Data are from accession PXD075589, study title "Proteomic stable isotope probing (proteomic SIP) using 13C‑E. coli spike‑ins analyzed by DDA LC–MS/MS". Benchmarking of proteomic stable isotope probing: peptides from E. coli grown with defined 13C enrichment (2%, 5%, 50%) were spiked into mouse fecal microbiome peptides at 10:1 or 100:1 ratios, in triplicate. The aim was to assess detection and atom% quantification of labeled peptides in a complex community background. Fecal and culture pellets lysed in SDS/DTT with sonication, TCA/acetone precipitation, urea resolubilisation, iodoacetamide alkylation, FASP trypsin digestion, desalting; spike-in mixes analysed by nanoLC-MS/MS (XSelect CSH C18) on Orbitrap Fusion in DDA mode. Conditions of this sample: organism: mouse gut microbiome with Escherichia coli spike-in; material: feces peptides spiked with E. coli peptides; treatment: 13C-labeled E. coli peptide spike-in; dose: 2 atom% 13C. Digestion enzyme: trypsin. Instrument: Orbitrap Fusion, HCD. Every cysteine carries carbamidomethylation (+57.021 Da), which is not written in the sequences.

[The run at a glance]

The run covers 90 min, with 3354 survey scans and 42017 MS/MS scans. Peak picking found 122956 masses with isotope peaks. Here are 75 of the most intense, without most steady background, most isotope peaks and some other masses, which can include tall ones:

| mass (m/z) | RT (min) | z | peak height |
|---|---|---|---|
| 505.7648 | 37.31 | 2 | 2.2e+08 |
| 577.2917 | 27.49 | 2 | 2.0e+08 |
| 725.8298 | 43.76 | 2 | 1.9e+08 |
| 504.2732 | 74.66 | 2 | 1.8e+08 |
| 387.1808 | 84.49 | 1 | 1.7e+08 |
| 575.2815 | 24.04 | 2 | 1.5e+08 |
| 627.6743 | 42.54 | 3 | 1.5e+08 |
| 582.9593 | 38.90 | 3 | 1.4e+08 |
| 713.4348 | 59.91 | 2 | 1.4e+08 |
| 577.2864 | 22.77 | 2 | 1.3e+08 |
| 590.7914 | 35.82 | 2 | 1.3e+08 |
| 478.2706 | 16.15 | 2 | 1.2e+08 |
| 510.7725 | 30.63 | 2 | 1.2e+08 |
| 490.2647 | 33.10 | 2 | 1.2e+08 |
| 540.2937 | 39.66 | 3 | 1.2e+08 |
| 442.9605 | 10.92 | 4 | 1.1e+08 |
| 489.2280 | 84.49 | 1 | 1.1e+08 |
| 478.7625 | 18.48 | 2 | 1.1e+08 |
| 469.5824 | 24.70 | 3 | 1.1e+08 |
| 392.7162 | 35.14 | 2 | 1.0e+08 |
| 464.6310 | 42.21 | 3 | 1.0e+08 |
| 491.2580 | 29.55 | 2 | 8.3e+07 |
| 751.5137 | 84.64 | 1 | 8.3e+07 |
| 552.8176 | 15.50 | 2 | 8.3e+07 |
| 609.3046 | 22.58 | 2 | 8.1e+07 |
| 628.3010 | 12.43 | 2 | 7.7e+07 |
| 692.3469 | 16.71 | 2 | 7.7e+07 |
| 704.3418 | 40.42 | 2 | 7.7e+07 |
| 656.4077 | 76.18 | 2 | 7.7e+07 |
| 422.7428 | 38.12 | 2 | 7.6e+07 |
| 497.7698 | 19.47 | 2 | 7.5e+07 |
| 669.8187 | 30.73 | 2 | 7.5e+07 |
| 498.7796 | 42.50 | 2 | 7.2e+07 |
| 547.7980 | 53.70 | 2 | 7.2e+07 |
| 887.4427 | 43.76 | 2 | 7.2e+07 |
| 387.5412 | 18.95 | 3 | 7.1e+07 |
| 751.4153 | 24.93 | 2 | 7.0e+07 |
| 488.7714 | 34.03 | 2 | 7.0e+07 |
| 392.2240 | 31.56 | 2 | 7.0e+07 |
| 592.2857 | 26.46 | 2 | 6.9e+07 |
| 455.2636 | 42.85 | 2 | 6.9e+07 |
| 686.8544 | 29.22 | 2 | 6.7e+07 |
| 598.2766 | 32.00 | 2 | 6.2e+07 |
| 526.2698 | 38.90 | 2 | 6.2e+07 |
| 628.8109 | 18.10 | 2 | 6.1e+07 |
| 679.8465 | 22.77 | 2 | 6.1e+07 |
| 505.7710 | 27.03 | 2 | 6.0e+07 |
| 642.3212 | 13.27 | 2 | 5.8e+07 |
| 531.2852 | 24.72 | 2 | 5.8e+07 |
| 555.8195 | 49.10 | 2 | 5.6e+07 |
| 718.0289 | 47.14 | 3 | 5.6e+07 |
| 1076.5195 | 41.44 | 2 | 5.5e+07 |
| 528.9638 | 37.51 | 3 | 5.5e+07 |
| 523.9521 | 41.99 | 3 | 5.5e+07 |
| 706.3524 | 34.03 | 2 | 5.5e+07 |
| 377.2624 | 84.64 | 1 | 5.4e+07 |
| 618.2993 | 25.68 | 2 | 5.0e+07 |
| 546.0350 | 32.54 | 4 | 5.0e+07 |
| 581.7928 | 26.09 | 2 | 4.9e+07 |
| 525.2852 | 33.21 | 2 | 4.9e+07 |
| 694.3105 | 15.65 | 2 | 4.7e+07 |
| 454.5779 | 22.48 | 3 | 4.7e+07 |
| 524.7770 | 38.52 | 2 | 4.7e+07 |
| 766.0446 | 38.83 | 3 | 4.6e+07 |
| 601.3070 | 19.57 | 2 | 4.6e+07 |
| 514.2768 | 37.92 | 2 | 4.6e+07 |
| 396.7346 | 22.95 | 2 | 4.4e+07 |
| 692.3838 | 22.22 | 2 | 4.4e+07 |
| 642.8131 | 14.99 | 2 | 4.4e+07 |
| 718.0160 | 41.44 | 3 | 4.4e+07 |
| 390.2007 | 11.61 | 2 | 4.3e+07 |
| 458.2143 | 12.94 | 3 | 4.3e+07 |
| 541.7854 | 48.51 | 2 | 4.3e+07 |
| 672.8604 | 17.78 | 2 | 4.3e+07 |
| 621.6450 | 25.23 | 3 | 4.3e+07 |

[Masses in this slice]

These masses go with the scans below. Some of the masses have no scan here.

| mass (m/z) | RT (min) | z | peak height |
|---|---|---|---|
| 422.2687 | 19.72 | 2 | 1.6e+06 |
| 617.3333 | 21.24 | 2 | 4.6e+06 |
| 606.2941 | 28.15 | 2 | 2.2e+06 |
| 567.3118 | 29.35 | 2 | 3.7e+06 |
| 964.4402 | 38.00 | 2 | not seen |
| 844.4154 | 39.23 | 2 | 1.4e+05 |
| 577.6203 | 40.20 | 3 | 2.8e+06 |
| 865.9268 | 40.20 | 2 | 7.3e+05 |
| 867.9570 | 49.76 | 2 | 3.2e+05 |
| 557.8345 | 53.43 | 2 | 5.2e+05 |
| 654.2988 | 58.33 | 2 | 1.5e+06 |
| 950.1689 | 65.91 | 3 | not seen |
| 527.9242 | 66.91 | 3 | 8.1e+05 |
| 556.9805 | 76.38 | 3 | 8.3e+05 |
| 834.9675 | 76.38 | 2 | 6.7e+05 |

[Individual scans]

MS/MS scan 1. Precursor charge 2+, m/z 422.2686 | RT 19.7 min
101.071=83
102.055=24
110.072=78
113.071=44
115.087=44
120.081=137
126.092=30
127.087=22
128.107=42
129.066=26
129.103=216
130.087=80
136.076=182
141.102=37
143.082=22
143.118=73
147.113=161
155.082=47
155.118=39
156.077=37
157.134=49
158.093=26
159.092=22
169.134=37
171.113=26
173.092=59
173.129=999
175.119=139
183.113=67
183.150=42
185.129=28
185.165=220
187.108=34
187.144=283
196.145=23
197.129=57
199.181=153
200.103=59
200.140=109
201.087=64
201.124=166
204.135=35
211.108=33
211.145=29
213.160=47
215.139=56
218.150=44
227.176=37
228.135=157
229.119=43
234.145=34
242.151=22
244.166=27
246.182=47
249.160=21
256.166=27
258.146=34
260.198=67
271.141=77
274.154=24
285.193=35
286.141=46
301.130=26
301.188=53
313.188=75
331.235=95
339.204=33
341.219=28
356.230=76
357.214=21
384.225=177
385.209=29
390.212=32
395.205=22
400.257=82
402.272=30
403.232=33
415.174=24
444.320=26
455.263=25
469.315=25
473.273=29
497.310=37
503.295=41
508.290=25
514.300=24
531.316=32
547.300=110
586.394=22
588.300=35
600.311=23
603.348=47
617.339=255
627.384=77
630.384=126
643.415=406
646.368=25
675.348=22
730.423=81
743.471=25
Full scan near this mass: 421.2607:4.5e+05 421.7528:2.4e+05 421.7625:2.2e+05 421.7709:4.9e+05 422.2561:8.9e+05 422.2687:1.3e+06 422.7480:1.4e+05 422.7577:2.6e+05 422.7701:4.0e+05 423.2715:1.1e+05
Best hit: TVGAAIAIK (confidence 0.99)
Fragment assignments:
129.103,y1-H2O
130.087,y1-NH3
147.113,y1
173.129,a2
183.113,b2-H2O
200.103,int. GAA
201.124,b2
228.135,int. VGA
256.166,int. AAI
258.146,b3
260.198,y2
313.188,int. GAAI
331.235,y3
444.320,y4
586.394,y6
643.415,y7

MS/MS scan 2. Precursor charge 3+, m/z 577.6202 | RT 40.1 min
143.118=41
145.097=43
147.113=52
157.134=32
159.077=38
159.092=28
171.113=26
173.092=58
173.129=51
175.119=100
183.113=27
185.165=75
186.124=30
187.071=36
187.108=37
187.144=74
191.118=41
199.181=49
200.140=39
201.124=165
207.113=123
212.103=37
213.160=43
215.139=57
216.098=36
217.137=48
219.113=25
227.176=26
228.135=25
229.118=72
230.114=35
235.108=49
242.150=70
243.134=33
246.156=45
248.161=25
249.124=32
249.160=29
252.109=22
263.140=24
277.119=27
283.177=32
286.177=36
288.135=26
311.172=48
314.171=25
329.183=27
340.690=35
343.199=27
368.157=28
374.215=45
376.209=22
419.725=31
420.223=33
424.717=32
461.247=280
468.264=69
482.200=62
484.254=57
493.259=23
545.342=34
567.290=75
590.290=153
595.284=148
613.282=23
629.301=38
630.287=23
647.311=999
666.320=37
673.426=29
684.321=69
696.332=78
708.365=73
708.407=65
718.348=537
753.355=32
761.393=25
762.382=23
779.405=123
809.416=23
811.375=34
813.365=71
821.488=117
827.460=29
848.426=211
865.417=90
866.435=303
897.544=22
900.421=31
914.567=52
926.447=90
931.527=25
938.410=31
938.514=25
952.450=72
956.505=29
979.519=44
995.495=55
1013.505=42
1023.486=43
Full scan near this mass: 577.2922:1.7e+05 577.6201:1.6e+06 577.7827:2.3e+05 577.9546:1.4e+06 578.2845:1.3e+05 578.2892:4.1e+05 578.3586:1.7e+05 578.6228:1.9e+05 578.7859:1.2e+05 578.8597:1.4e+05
Best hit: TEHNLLASFAGESQAR (confidence 0.99)
Fragment assignments:
159.077,int. AS
175.119,y1
187.071,int. GE
191.118,int. FA-CO
199.181,int. LL-CO
200.140,int. NL-CO
207.113,int. SF-CO
216.098,int. SQ
219.113,int. FA
227.176,int. LL
228.135,int. NL
235.108,int. SF
246.156,y2
252.109,int. HN
368.157,b3
374.215,y3
424.717,b8-H2O^2+
461.247,y4
482.200,b4
567.290,a5
590.290,y5
595.284,b5
629.301,y6-H2O
630.287,y6-NH3
647.311,y6
708.365,b6
718.348,y7
761.393,b7-H2O
762.382,b7-NH3
779.405,b7
848.426,b8-H2O
865.417,y8
866.435,b8
952.450,y9
995.495,b9-H2O
1013.505,b9
1023.486,y10

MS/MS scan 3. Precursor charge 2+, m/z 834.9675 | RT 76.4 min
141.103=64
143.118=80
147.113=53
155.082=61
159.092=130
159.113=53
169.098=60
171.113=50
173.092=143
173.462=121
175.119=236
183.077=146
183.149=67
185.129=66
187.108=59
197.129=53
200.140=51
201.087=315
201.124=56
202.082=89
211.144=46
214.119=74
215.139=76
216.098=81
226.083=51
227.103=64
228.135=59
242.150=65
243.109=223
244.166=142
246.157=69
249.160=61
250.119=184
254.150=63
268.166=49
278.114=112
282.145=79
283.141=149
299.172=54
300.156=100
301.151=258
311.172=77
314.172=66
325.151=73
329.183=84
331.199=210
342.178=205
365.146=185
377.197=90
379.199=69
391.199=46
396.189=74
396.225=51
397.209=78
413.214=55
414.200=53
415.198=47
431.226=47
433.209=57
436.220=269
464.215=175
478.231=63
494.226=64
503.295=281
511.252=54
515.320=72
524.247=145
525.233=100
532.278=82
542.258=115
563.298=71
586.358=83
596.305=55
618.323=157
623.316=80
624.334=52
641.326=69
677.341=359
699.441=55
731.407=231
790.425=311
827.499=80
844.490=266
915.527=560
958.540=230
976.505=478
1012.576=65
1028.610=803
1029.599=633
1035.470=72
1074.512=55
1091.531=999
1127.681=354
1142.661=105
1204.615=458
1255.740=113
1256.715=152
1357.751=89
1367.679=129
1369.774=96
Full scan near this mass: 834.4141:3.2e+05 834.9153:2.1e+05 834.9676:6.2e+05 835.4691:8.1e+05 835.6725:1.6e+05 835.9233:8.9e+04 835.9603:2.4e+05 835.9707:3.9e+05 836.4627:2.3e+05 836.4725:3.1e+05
Best hit: EAVNQVIALLDSGALR (confidence 0.99)
Fragment assignments:
173.092,a2
175.119,y1
183.077,b2-H2O
201.087,b2
216.098,int. SGA
242.150,int. GAL
282.145,b3-H2O
300.156,b3
329.183,int. SGAL
342.178,int. VNQ
396.189,b4-H2O
413.214,int. AVNQ
414.200,b4
503.295,y5
524.247,b5-H2O
525.233,b5-NH3
542.258,b5
618.323,y6
623.316,b6-H2O
641.326,b6
731.407,y7
844.490,y8
915.527,y9
1028.610,y10
1127.681,y11
1255.740,y12
1369.774,y13
Probably co-isolated: VSNYIDWINSVMAR, 2+, precursor 834.41. Ions: b2 187.108, y2 246.157, b3 301.151, y3 377.197, b4 464.215, y5 563.298, y6 677.341, y7 790.425, y8 976.505, y9 1091.531, y10 1204.615, y11 1367.679

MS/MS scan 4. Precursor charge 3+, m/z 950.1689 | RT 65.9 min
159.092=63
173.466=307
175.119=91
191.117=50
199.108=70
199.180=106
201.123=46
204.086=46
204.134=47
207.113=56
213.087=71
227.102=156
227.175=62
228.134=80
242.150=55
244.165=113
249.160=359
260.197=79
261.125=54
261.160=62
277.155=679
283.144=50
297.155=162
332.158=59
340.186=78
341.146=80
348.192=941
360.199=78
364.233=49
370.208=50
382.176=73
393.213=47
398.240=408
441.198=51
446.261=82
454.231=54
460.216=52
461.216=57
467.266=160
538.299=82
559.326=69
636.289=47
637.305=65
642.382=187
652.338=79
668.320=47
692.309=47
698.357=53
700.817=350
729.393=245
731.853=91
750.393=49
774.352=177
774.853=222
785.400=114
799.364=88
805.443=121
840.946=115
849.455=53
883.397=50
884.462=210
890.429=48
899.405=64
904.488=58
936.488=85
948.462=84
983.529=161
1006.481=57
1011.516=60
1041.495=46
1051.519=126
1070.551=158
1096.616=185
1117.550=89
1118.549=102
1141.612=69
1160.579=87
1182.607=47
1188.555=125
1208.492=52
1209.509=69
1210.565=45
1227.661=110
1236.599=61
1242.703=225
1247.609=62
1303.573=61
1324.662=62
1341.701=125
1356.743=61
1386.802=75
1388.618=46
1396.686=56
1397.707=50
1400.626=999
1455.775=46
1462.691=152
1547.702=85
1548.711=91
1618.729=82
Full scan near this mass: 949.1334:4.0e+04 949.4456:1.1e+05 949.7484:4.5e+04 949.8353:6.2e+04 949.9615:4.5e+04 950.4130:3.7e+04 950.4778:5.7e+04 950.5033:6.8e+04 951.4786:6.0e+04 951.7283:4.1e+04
Best hit: IYSGLIAKPVEITPENADSVLNYGQR at M+1 (confidence 0.90)
Fragment assignments:
175.119,y1
249.160,a2
277.155,b2
360.199,y3
637.305,y5
731.853,y13^2+
750.393,y6
849.455,y7
936.488,y8
1051.519,y9
1236.599,y11
1462.691,y13

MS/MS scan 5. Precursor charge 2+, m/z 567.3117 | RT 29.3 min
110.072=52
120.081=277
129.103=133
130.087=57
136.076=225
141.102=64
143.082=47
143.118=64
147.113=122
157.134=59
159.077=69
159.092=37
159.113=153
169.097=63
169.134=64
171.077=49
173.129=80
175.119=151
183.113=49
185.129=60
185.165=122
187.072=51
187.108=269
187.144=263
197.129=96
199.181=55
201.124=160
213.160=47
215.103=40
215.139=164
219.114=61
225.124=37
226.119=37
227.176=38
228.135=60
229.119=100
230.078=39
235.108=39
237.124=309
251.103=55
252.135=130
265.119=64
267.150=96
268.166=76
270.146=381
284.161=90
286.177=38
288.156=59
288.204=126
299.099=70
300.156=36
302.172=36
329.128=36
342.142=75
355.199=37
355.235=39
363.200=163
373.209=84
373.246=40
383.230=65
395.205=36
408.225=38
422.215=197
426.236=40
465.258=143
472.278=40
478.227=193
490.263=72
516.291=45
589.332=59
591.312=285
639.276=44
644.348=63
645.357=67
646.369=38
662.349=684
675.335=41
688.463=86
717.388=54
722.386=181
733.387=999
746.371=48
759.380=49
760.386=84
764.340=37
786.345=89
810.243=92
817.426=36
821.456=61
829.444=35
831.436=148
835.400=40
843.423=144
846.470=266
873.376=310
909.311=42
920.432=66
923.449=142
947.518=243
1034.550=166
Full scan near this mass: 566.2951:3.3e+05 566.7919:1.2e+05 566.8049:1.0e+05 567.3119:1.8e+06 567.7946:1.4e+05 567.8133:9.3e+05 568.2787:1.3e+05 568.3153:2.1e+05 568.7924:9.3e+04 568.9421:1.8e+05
Best hit: VSTLAALDSTR (confidence 0.99)
Fragment assignments:
159.113,a2
169.097,b2-H2O
175.119,y1
187.108,b2
268.166,int. TLA-H2O
270.146,b3-H2O
284.161,int. STL-H2O
286.177,int. TLA
288.156,b3
300.156,int. ALD
302.172,int. STL
363.200,y3
373.209,int. STLA
383.230,b4-H2O
465.258,y9-H2O^2+
472.278,b5
478.227,y4
591.312,y5
662.349,y6
733.387,y7
829.444,y8-NH3
846.470,y8
947.518,y9
1034.550,y10

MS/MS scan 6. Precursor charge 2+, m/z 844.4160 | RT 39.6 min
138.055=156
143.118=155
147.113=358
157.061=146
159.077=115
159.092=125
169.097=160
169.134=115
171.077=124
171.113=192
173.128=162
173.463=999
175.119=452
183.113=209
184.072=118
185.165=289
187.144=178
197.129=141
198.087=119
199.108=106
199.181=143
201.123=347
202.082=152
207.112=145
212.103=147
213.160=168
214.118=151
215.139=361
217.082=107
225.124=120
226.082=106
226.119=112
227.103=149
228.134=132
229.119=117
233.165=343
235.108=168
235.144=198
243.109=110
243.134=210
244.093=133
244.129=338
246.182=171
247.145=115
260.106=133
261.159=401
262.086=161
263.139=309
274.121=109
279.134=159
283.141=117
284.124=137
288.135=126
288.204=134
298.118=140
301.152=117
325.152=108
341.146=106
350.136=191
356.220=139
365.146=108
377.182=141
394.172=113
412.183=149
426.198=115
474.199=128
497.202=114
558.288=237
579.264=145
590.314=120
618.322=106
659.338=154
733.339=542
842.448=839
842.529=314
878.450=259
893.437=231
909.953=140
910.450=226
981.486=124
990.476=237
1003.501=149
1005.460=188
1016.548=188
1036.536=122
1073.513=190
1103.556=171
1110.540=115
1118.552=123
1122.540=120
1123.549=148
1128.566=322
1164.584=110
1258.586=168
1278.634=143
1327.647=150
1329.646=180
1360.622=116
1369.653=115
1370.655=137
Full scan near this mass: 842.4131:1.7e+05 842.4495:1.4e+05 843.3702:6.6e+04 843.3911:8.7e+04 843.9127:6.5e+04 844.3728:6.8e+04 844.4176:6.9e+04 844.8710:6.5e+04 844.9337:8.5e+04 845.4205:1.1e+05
Best hit: no confident match

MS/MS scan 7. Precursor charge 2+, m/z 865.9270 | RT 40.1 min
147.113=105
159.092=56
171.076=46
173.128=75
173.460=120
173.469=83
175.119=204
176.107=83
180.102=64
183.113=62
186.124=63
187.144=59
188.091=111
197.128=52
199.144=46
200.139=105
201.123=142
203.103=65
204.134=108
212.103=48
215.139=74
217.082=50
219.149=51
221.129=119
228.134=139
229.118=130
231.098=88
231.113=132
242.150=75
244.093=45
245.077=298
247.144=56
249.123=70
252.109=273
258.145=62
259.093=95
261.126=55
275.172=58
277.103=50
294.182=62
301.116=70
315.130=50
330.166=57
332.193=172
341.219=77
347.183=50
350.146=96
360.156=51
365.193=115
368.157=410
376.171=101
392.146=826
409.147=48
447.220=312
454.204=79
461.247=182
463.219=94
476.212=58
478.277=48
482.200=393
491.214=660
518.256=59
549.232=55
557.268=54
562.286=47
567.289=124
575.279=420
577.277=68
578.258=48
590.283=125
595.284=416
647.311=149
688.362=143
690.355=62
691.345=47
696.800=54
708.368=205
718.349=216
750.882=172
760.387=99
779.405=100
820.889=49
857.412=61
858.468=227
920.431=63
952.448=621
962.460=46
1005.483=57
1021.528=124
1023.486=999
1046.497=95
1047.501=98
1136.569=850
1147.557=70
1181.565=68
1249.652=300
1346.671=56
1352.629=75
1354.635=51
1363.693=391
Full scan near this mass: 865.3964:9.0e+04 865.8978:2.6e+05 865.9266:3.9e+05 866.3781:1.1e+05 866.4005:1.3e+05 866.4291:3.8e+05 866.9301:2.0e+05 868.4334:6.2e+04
The same neutral mass as scan 2, in a different charge state and at about the same time. Shared peaks include scan 2's b7, y1, y4, y5, y6, y7, y9 and y10.
Best hit: TEHNLLASFAGESQAR (confidence 0.99)
Fragment assignments:
175.119,y1
200.139,int. NL-CO
203.103,a2
217.082,int. ES
228.134,int. NL
231.098,b2
252.109,int. HN
341.219,int. NLL
350.146,b3-H2O
365.193,int. HNL
368.157,b3
454.204,a4
461.247,y4
478.277,int. HNLL
482.200,b4
562.286,b11-H2O^2+
567.289,a5
577.277,b5-H2O
578.258,b5-NH3
590.283,y5
595.284,b5
647.311,y6
690.355,b6-H2O
691.345,b6-NH3
708.368,b6
718.349,y7
750.882,y14^2+
779.405,b7
857.412,parent-NH3^2+
952.448,y9
1005.483,y10-H2O
1023.486,y10
1136.569,y11
1249.652,y12
1346.671,y13-NH3
1363.693,y13

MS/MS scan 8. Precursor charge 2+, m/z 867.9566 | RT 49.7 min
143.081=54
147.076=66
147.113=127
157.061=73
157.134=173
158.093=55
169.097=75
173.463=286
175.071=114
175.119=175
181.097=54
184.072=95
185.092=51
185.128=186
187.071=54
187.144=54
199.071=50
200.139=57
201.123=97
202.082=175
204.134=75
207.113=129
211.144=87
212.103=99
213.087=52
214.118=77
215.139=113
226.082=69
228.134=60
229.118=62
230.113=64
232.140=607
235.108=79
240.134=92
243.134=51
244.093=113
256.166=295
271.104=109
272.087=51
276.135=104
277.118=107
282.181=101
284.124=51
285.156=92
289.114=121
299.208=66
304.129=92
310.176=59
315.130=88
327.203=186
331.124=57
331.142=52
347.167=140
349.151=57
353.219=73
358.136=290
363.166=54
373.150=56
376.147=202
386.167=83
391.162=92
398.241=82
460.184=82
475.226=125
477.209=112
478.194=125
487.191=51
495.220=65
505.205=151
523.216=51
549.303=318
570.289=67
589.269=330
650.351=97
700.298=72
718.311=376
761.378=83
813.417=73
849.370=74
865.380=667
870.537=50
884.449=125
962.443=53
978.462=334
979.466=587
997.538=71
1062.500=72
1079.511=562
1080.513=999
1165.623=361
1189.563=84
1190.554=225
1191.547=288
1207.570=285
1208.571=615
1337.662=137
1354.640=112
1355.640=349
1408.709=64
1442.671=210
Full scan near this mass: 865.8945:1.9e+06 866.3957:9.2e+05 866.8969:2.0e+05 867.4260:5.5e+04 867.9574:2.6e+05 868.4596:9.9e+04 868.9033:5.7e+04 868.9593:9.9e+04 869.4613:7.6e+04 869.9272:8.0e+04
Best hit: ALAAAGDPALAYTPAAYK (confidence 0.99)
Fragment assignments:
147.113,y1
157.134,a2
185.128,b2
256.166,b3
299.208,a4
310.176,y2
327.203,b4
398.241,b5
549.303,y5
570.289,b7
650.351,y6
813.417,y7
884.449,y8
997.538,y9
1165.623,y11
1337.662,y13
1408.709,y14

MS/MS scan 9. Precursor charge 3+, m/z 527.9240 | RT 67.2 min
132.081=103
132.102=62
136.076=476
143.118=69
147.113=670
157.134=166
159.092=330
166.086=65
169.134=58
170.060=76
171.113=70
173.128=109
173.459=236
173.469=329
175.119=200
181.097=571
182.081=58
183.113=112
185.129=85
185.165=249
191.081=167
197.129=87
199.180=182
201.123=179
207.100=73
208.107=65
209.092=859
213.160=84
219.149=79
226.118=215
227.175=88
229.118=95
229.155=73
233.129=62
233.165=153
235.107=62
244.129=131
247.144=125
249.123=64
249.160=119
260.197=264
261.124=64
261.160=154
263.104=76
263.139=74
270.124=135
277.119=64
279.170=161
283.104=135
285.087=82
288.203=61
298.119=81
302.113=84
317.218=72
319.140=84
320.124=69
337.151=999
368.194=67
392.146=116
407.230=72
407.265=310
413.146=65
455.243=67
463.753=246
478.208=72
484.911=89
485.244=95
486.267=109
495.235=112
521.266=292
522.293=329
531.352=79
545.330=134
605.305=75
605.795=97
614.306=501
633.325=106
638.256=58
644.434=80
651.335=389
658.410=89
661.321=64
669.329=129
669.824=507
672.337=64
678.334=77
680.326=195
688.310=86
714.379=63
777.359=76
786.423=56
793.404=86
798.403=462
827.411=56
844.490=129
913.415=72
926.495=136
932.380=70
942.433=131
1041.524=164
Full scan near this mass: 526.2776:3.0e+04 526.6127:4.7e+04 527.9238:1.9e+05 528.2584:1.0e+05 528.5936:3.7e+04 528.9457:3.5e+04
Best hit: EPQWDKFEDFLK (confidence 0.99)
Fragment assignments:
147.113,y1
159.092,Imm-W
209.092,b2-H2O
226.118,int. PQ
233.165,int. FL-CO
235.107,int. DF-CO
244.129,int. DK
249.123,int. FE-CO
260.197,y2
261.160,int. FL
263.104,int. DF
277.119,int. FE
302.113,int. WD
337.151,b3-H2O
392.146,int. FED
407.265,y3
455.243,y7-NH3^2+
463.753,y7^2+
484.911,y11^3+
485.244,y11^3+ isotope
521.266,y8^2+
522.293,y4
605.305,y9-H2O^2+
605.795,y9-NH3^2+
614.306,y9^2+
633.325,y5-H2O
638.256,b5-H2O
651.335,y5
669.329,y10-H2O^2+
669.824,y10-NH3^2+
678.334,y10^2+
798.403,y6
913.415,b7-H2O
926.495,y7
1041.524,y8

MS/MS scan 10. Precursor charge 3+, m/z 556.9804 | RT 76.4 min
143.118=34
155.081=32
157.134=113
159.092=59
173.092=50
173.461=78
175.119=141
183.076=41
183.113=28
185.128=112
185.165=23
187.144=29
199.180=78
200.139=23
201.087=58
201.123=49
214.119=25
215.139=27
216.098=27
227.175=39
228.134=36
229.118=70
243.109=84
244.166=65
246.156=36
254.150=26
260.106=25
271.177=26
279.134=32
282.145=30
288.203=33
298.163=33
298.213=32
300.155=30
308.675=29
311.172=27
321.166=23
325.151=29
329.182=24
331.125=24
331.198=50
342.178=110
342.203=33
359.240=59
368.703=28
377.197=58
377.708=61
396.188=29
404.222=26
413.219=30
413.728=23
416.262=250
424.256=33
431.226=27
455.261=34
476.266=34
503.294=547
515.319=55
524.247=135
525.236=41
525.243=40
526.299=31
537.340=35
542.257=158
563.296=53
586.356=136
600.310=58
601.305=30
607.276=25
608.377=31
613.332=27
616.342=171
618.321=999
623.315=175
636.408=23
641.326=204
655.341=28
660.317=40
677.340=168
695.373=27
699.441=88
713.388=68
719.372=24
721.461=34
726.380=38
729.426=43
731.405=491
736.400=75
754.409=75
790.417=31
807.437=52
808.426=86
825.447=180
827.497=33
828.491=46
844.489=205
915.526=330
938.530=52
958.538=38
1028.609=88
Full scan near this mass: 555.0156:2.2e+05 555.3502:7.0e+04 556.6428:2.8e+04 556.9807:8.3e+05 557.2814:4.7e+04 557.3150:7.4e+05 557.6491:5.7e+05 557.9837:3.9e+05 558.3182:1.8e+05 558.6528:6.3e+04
The same neutral mass as scan 3, at another charge and at about the same time. Shared peaks include scan 3's b6, y1, y5, y6, y7, y8, y9 and y10.
Best hit: EAVNQVIALLDSGALR (confidence 0.99)
Fragment assignments:
157.134,int. IA-CO
173.092,a2
175.119,y1
183.076,b2-H2O
185.128,int. IA
199.180,int. LL-CO
200.139,int. QV-CO
201.087,b2
201.123,int. LD-CO
214.119,int. VN
216.098,int. SGA
227.175,int. LL
228.134,int. QV
229.118,int. LD
243.109,int. NQ
271.177,y2-NH3
282.145,b3-H2O
288.203,y2
298.213,int. IAL
300.155,b3
329.182,int. SGAL
331.125,int. DSGA
342.178,int. VNQ
342.203,int. LLD
359.240,y3
396.188,b4-H2O
416.262,y4
455.261,int. NQVI
503.294,y5
524.247,b5-H2O
525.236,b5-NH3
542.257,b5
600.310,y6-H2O
613.332,a6
618.321,y6
623.315,b6-H2O
641.326,b6
713.388,y7-H2O
731.405,y7
736.400,b7-H2O
754.409,b7
807.437,b8-H2O
808.426,b8-NH3
825.447,b8
844.489,y8
915.526,y9
938.530,b9
1028.609,y10

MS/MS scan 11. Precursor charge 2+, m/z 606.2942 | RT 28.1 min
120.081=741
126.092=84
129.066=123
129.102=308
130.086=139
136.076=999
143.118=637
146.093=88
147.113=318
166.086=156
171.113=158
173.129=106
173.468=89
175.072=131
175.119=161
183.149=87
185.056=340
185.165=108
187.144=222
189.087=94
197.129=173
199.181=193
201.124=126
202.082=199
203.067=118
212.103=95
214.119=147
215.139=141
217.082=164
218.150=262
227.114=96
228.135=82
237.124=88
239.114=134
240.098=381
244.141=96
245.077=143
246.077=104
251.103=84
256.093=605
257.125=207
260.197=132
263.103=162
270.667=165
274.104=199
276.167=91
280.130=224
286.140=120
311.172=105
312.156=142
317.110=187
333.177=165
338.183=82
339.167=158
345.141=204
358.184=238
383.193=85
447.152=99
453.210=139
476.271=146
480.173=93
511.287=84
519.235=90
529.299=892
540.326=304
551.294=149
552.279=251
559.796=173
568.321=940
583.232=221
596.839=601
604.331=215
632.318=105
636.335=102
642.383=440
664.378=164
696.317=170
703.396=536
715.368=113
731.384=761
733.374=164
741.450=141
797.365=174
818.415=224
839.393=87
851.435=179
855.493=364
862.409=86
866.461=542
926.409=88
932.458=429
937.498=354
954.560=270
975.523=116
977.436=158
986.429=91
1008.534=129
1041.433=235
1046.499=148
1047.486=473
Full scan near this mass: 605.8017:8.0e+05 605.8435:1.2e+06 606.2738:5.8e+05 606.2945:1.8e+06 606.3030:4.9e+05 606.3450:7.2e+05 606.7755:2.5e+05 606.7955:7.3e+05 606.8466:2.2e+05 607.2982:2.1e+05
Best hit: SRNPIYSNNF (confidence 0.99)
Fragment assignments:
120.081,Imm-F
136.076,Imm-Y
166.086,y1
227.114,b2-NH3
244.141,b2
263.103,y2-NH3
280.130,y2
358.184,b3
540.326,a5
551.294,b5-NH3
568.321,b5
731.384,b6
818.415,b7
932.458,b8
1046.499,b9

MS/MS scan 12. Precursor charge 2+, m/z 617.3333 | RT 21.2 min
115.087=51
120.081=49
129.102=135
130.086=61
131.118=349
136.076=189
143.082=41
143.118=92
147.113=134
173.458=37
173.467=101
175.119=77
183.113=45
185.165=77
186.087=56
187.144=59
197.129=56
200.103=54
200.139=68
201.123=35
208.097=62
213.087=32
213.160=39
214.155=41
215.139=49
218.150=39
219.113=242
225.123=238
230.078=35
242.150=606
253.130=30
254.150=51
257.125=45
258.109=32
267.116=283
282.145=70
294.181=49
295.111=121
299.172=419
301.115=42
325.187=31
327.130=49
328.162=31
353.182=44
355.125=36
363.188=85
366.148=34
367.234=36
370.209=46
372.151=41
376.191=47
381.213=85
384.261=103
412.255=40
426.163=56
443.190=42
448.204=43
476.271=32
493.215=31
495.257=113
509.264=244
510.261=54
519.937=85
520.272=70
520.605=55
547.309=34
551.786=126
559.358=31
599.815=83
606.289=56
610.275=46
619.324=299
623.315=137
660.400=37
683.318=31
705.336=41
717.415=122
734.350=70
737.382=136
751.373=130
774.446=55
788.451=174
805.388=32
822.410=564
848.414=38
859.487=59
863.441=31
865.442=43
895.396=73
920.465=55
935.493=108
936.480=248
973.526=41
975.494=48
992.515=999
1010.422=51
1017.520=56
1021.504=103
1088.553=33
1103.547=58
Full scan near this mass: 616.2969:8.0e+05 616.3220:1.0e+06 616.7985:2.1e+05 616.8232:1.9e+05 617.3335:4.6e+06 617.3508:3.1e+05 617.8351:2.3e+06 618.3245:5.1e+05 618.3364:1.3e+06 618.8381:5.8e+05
Best hit: LQGIAQQNSFK (confidence 0.99)
Fragment assignments:
120.081,Imm-F
129.102,y1-H2O
130.086,y1-NH3
147.113,y1
186.087,int. QG
200.103,int. AQ
214.155,a2
225.123,b2-NH3
242.150,b2
257.125,int. QQ
282.145,b3-NH3
294.181,y2
299.172,b3
328.162,int. AQQ
370.209,int. QGIA
376.191,y6^2+
381.213,y3
384.261,a4
412.255,b4
495.257,y4
551.786,y10-H2O^2+
606.289,y5-NH3
623.315,y5
734.350,y6-NH3
751.373,y6
805.388,y7-NH3
822.410,y7
935.493,y8
975.494,y9-NH3
992.515,y9
1103.547,y10-NH3

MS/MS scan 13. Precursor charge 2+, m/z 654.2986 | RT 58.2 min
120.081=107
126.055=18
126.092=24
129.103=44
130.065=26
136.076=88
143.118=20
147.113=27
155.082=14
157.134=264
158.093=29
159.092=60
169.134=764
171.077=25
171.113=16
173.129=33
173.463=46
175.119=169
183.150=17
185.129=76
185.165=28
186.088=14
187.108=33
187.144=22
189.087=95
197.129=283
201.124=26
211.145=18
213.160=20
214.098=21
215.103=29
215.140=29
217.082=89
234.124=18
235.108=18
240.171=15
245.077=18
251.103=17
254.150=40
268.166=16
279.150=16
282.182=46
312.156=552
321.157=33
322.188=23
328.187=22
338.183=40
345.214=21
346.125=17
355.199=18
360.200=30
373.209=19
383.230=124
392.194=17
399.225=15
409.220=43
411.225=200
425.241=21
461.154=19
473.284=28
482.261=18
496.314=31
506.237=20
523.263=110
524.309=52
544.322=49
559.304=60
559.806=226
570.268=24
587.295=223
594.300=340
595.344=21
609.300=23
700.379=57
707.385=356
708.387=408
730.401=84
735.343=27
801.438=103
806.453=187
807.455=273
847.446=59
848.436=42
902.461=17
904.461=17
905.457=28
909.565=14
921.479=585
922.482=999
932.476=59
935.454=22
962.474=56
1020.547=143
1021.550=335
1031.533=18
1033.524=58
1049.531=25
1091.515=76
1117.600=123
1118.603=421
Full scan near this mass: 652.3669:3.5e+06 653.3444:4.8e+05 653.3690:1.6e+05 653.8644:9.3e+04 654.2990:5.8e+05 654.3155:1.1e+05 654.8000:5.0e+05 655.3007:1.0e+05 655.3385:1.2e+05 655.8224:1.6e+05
Best hit: SEEDFLPWER (confidence 0.90)
Fragment assignments:
120.081,Imm-F
158.093,y1-NH3
159.092,Imm-W
175.119,y1
189.087,a2
217.082,b2
346.125,b3
461.154,b4
570.268,y4-NH3
587.295,y4
700.379,y5
847.446,y6
962.474,y7
1091.515,y8

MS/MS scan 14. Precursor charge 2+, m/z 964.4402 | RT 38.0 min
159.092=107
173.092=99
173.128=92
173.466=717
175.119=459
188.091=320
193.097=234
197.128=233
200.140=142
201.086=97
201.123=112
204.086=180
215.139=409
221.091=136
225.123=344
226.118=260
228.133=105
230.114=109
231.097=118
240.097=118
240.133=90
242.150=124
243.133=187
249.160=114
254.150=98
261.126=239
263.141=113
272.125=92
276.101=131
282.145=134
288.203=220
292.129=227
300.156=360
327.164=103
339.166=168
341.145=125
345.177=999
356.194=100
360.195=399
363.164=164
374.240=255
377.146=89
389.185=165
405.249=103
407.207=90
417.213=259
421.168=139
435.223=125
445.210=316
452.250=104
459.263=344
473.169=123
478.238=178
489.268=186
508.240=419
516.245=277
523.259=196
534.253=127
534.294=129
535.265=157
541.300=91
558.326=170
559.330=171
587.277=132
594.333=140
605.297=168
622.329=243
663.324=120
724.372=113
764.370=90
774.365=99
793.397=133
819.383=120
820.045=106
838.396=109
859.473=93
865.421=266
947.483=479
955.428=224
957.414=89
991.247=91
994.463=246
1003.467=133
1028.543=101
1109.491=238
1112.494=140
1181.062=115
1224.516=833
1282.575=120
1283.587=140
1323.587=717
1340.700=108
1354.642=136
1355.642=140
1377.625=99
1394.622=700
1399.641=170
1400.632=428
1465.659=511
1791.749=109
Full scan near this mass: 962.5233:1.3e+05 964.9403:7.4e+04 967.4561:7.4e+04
Best hit: ELGYAAVDDETTQQTMR (confidence 0.99)
Fragment assignments:
175.119,y1
215.139,a2
225.123,b2-H2O
242.150,int. AAV
243.133,b2
282.145,b3-H2O
292.129,int. GYA
300.156,b3
363.164,int. GYAA
407.207,y3
445.210,b4-H2O
516.245,b5-H2O
534.253,b5
535.265,y4
587.277,b6-H2O
605.297,b6
663.324,y5
764.370,y6
819.383,b8
865.421,y7
955.428,parent-H2O^2+
994.463,y8
1109.491,y9
1224.516,y10
1323.587,y11
1394.622,y12
1465.659,y13

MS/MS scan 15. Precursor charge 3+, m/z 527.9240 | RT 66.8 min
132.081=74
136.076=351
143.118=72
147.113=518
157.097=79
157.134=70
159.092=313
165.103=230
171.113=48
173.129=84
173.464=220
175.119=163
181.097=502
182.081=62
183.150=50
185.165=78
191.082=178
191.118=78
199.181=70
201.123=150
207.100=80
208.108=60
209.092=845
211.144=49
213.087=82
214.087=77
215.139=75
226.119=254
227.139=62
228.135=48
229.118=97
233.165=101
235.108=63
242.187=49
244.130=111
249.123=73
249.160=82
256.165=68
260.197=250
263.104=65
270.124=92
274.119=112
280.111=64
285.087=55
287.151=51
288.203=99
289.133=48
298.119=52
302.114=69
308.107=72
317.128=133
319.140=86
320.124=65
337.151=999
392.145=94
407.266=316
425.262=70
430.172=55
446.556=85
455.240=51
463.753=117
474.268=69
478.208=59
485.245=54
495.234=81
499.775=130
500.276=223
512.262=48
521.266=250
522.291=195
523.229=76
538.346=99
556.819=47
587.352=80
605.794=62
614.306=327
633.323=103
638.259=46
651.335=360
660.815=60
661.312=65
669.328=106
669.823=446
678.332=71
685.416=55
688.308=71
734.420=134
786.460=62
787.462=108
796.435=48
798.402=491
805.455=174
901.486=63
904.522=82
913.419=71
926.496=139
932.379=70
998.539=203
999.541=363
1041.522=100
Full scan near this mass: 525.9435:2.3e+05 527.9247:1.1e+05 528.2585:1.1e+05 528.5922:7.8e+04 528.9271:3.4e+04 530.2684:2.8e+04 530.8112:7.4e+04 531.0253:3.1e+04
The same precursor as scan 9 and at about the same time. Shared peaks include scan 9's y5, y6, y7, y7^2+, y8, y8^2+, y9^2+ and y10^2+.
Best hit: EPQWDKFEDFLK (confidence 0.99)
Fragment assignments:
147.113,y1
159.092,Imm-W
209.092,b2-H2O
226.119,int. PQ
235.108,int. DF-CO
242.187,y2-H2O
244.130,int. DK
260.197,y2
263.104,int. DF
274.119,int. WD-CO
302.114,int. WD
337.151,b3-H2O
392.145,int. FED
407.266,y3
430.172,int. QWD
455.240,y7-NH3^2+
463.753,y7^2+
512.262,y8-H2O^2+
521.266,y8^2+
522.291,y4
523.229,b4-H2O
605.794,y9-NH3^2+
614.306,y9^2+
633.323,y5-H2O
638.259,b5-H2O
651.335,y5
669.328,y10-H2O^2+
669.823,y10-NH3^2+
678.332,y10^2+
798.402,y6
913.419,b7-H2O
926.496,y7
1041.522,y8

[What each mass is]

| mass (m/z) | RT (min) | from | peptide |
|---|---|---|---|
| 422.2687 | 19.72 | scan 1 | TVGAAIAIK |
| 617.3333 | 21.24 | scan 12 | LQGIAQQNSFK |
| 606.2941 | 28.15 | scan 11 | SRNPIYSNNF |
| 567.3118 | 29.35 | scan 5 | VSTLAALDSTR |
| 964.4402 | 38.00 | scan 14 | ELGYAAVDDETTQQTMR |
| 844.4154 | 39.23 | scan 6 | unassigned |
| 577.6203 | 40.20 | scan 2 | TEHNLLASFAGESQAR |
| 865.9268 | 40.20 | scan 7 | TEHNLLASFAGESQAR |
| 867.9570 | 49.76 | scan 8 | ALAAAGDPALAYTPAAYK |
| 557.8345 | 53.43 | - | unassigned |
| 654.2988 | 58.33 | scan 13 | SEEDFLPWER |
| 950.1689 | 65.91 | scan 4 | IYSGLIAKPVEITPENADSVLNYGQR at M+1 |
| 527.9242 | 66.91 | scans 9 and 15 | EPQWDKFEDFLK |
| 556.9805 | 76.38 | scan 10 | EAVNQVIALLDSGALR |
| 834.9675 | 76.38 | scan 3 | EAVNQVIALLDSGALR |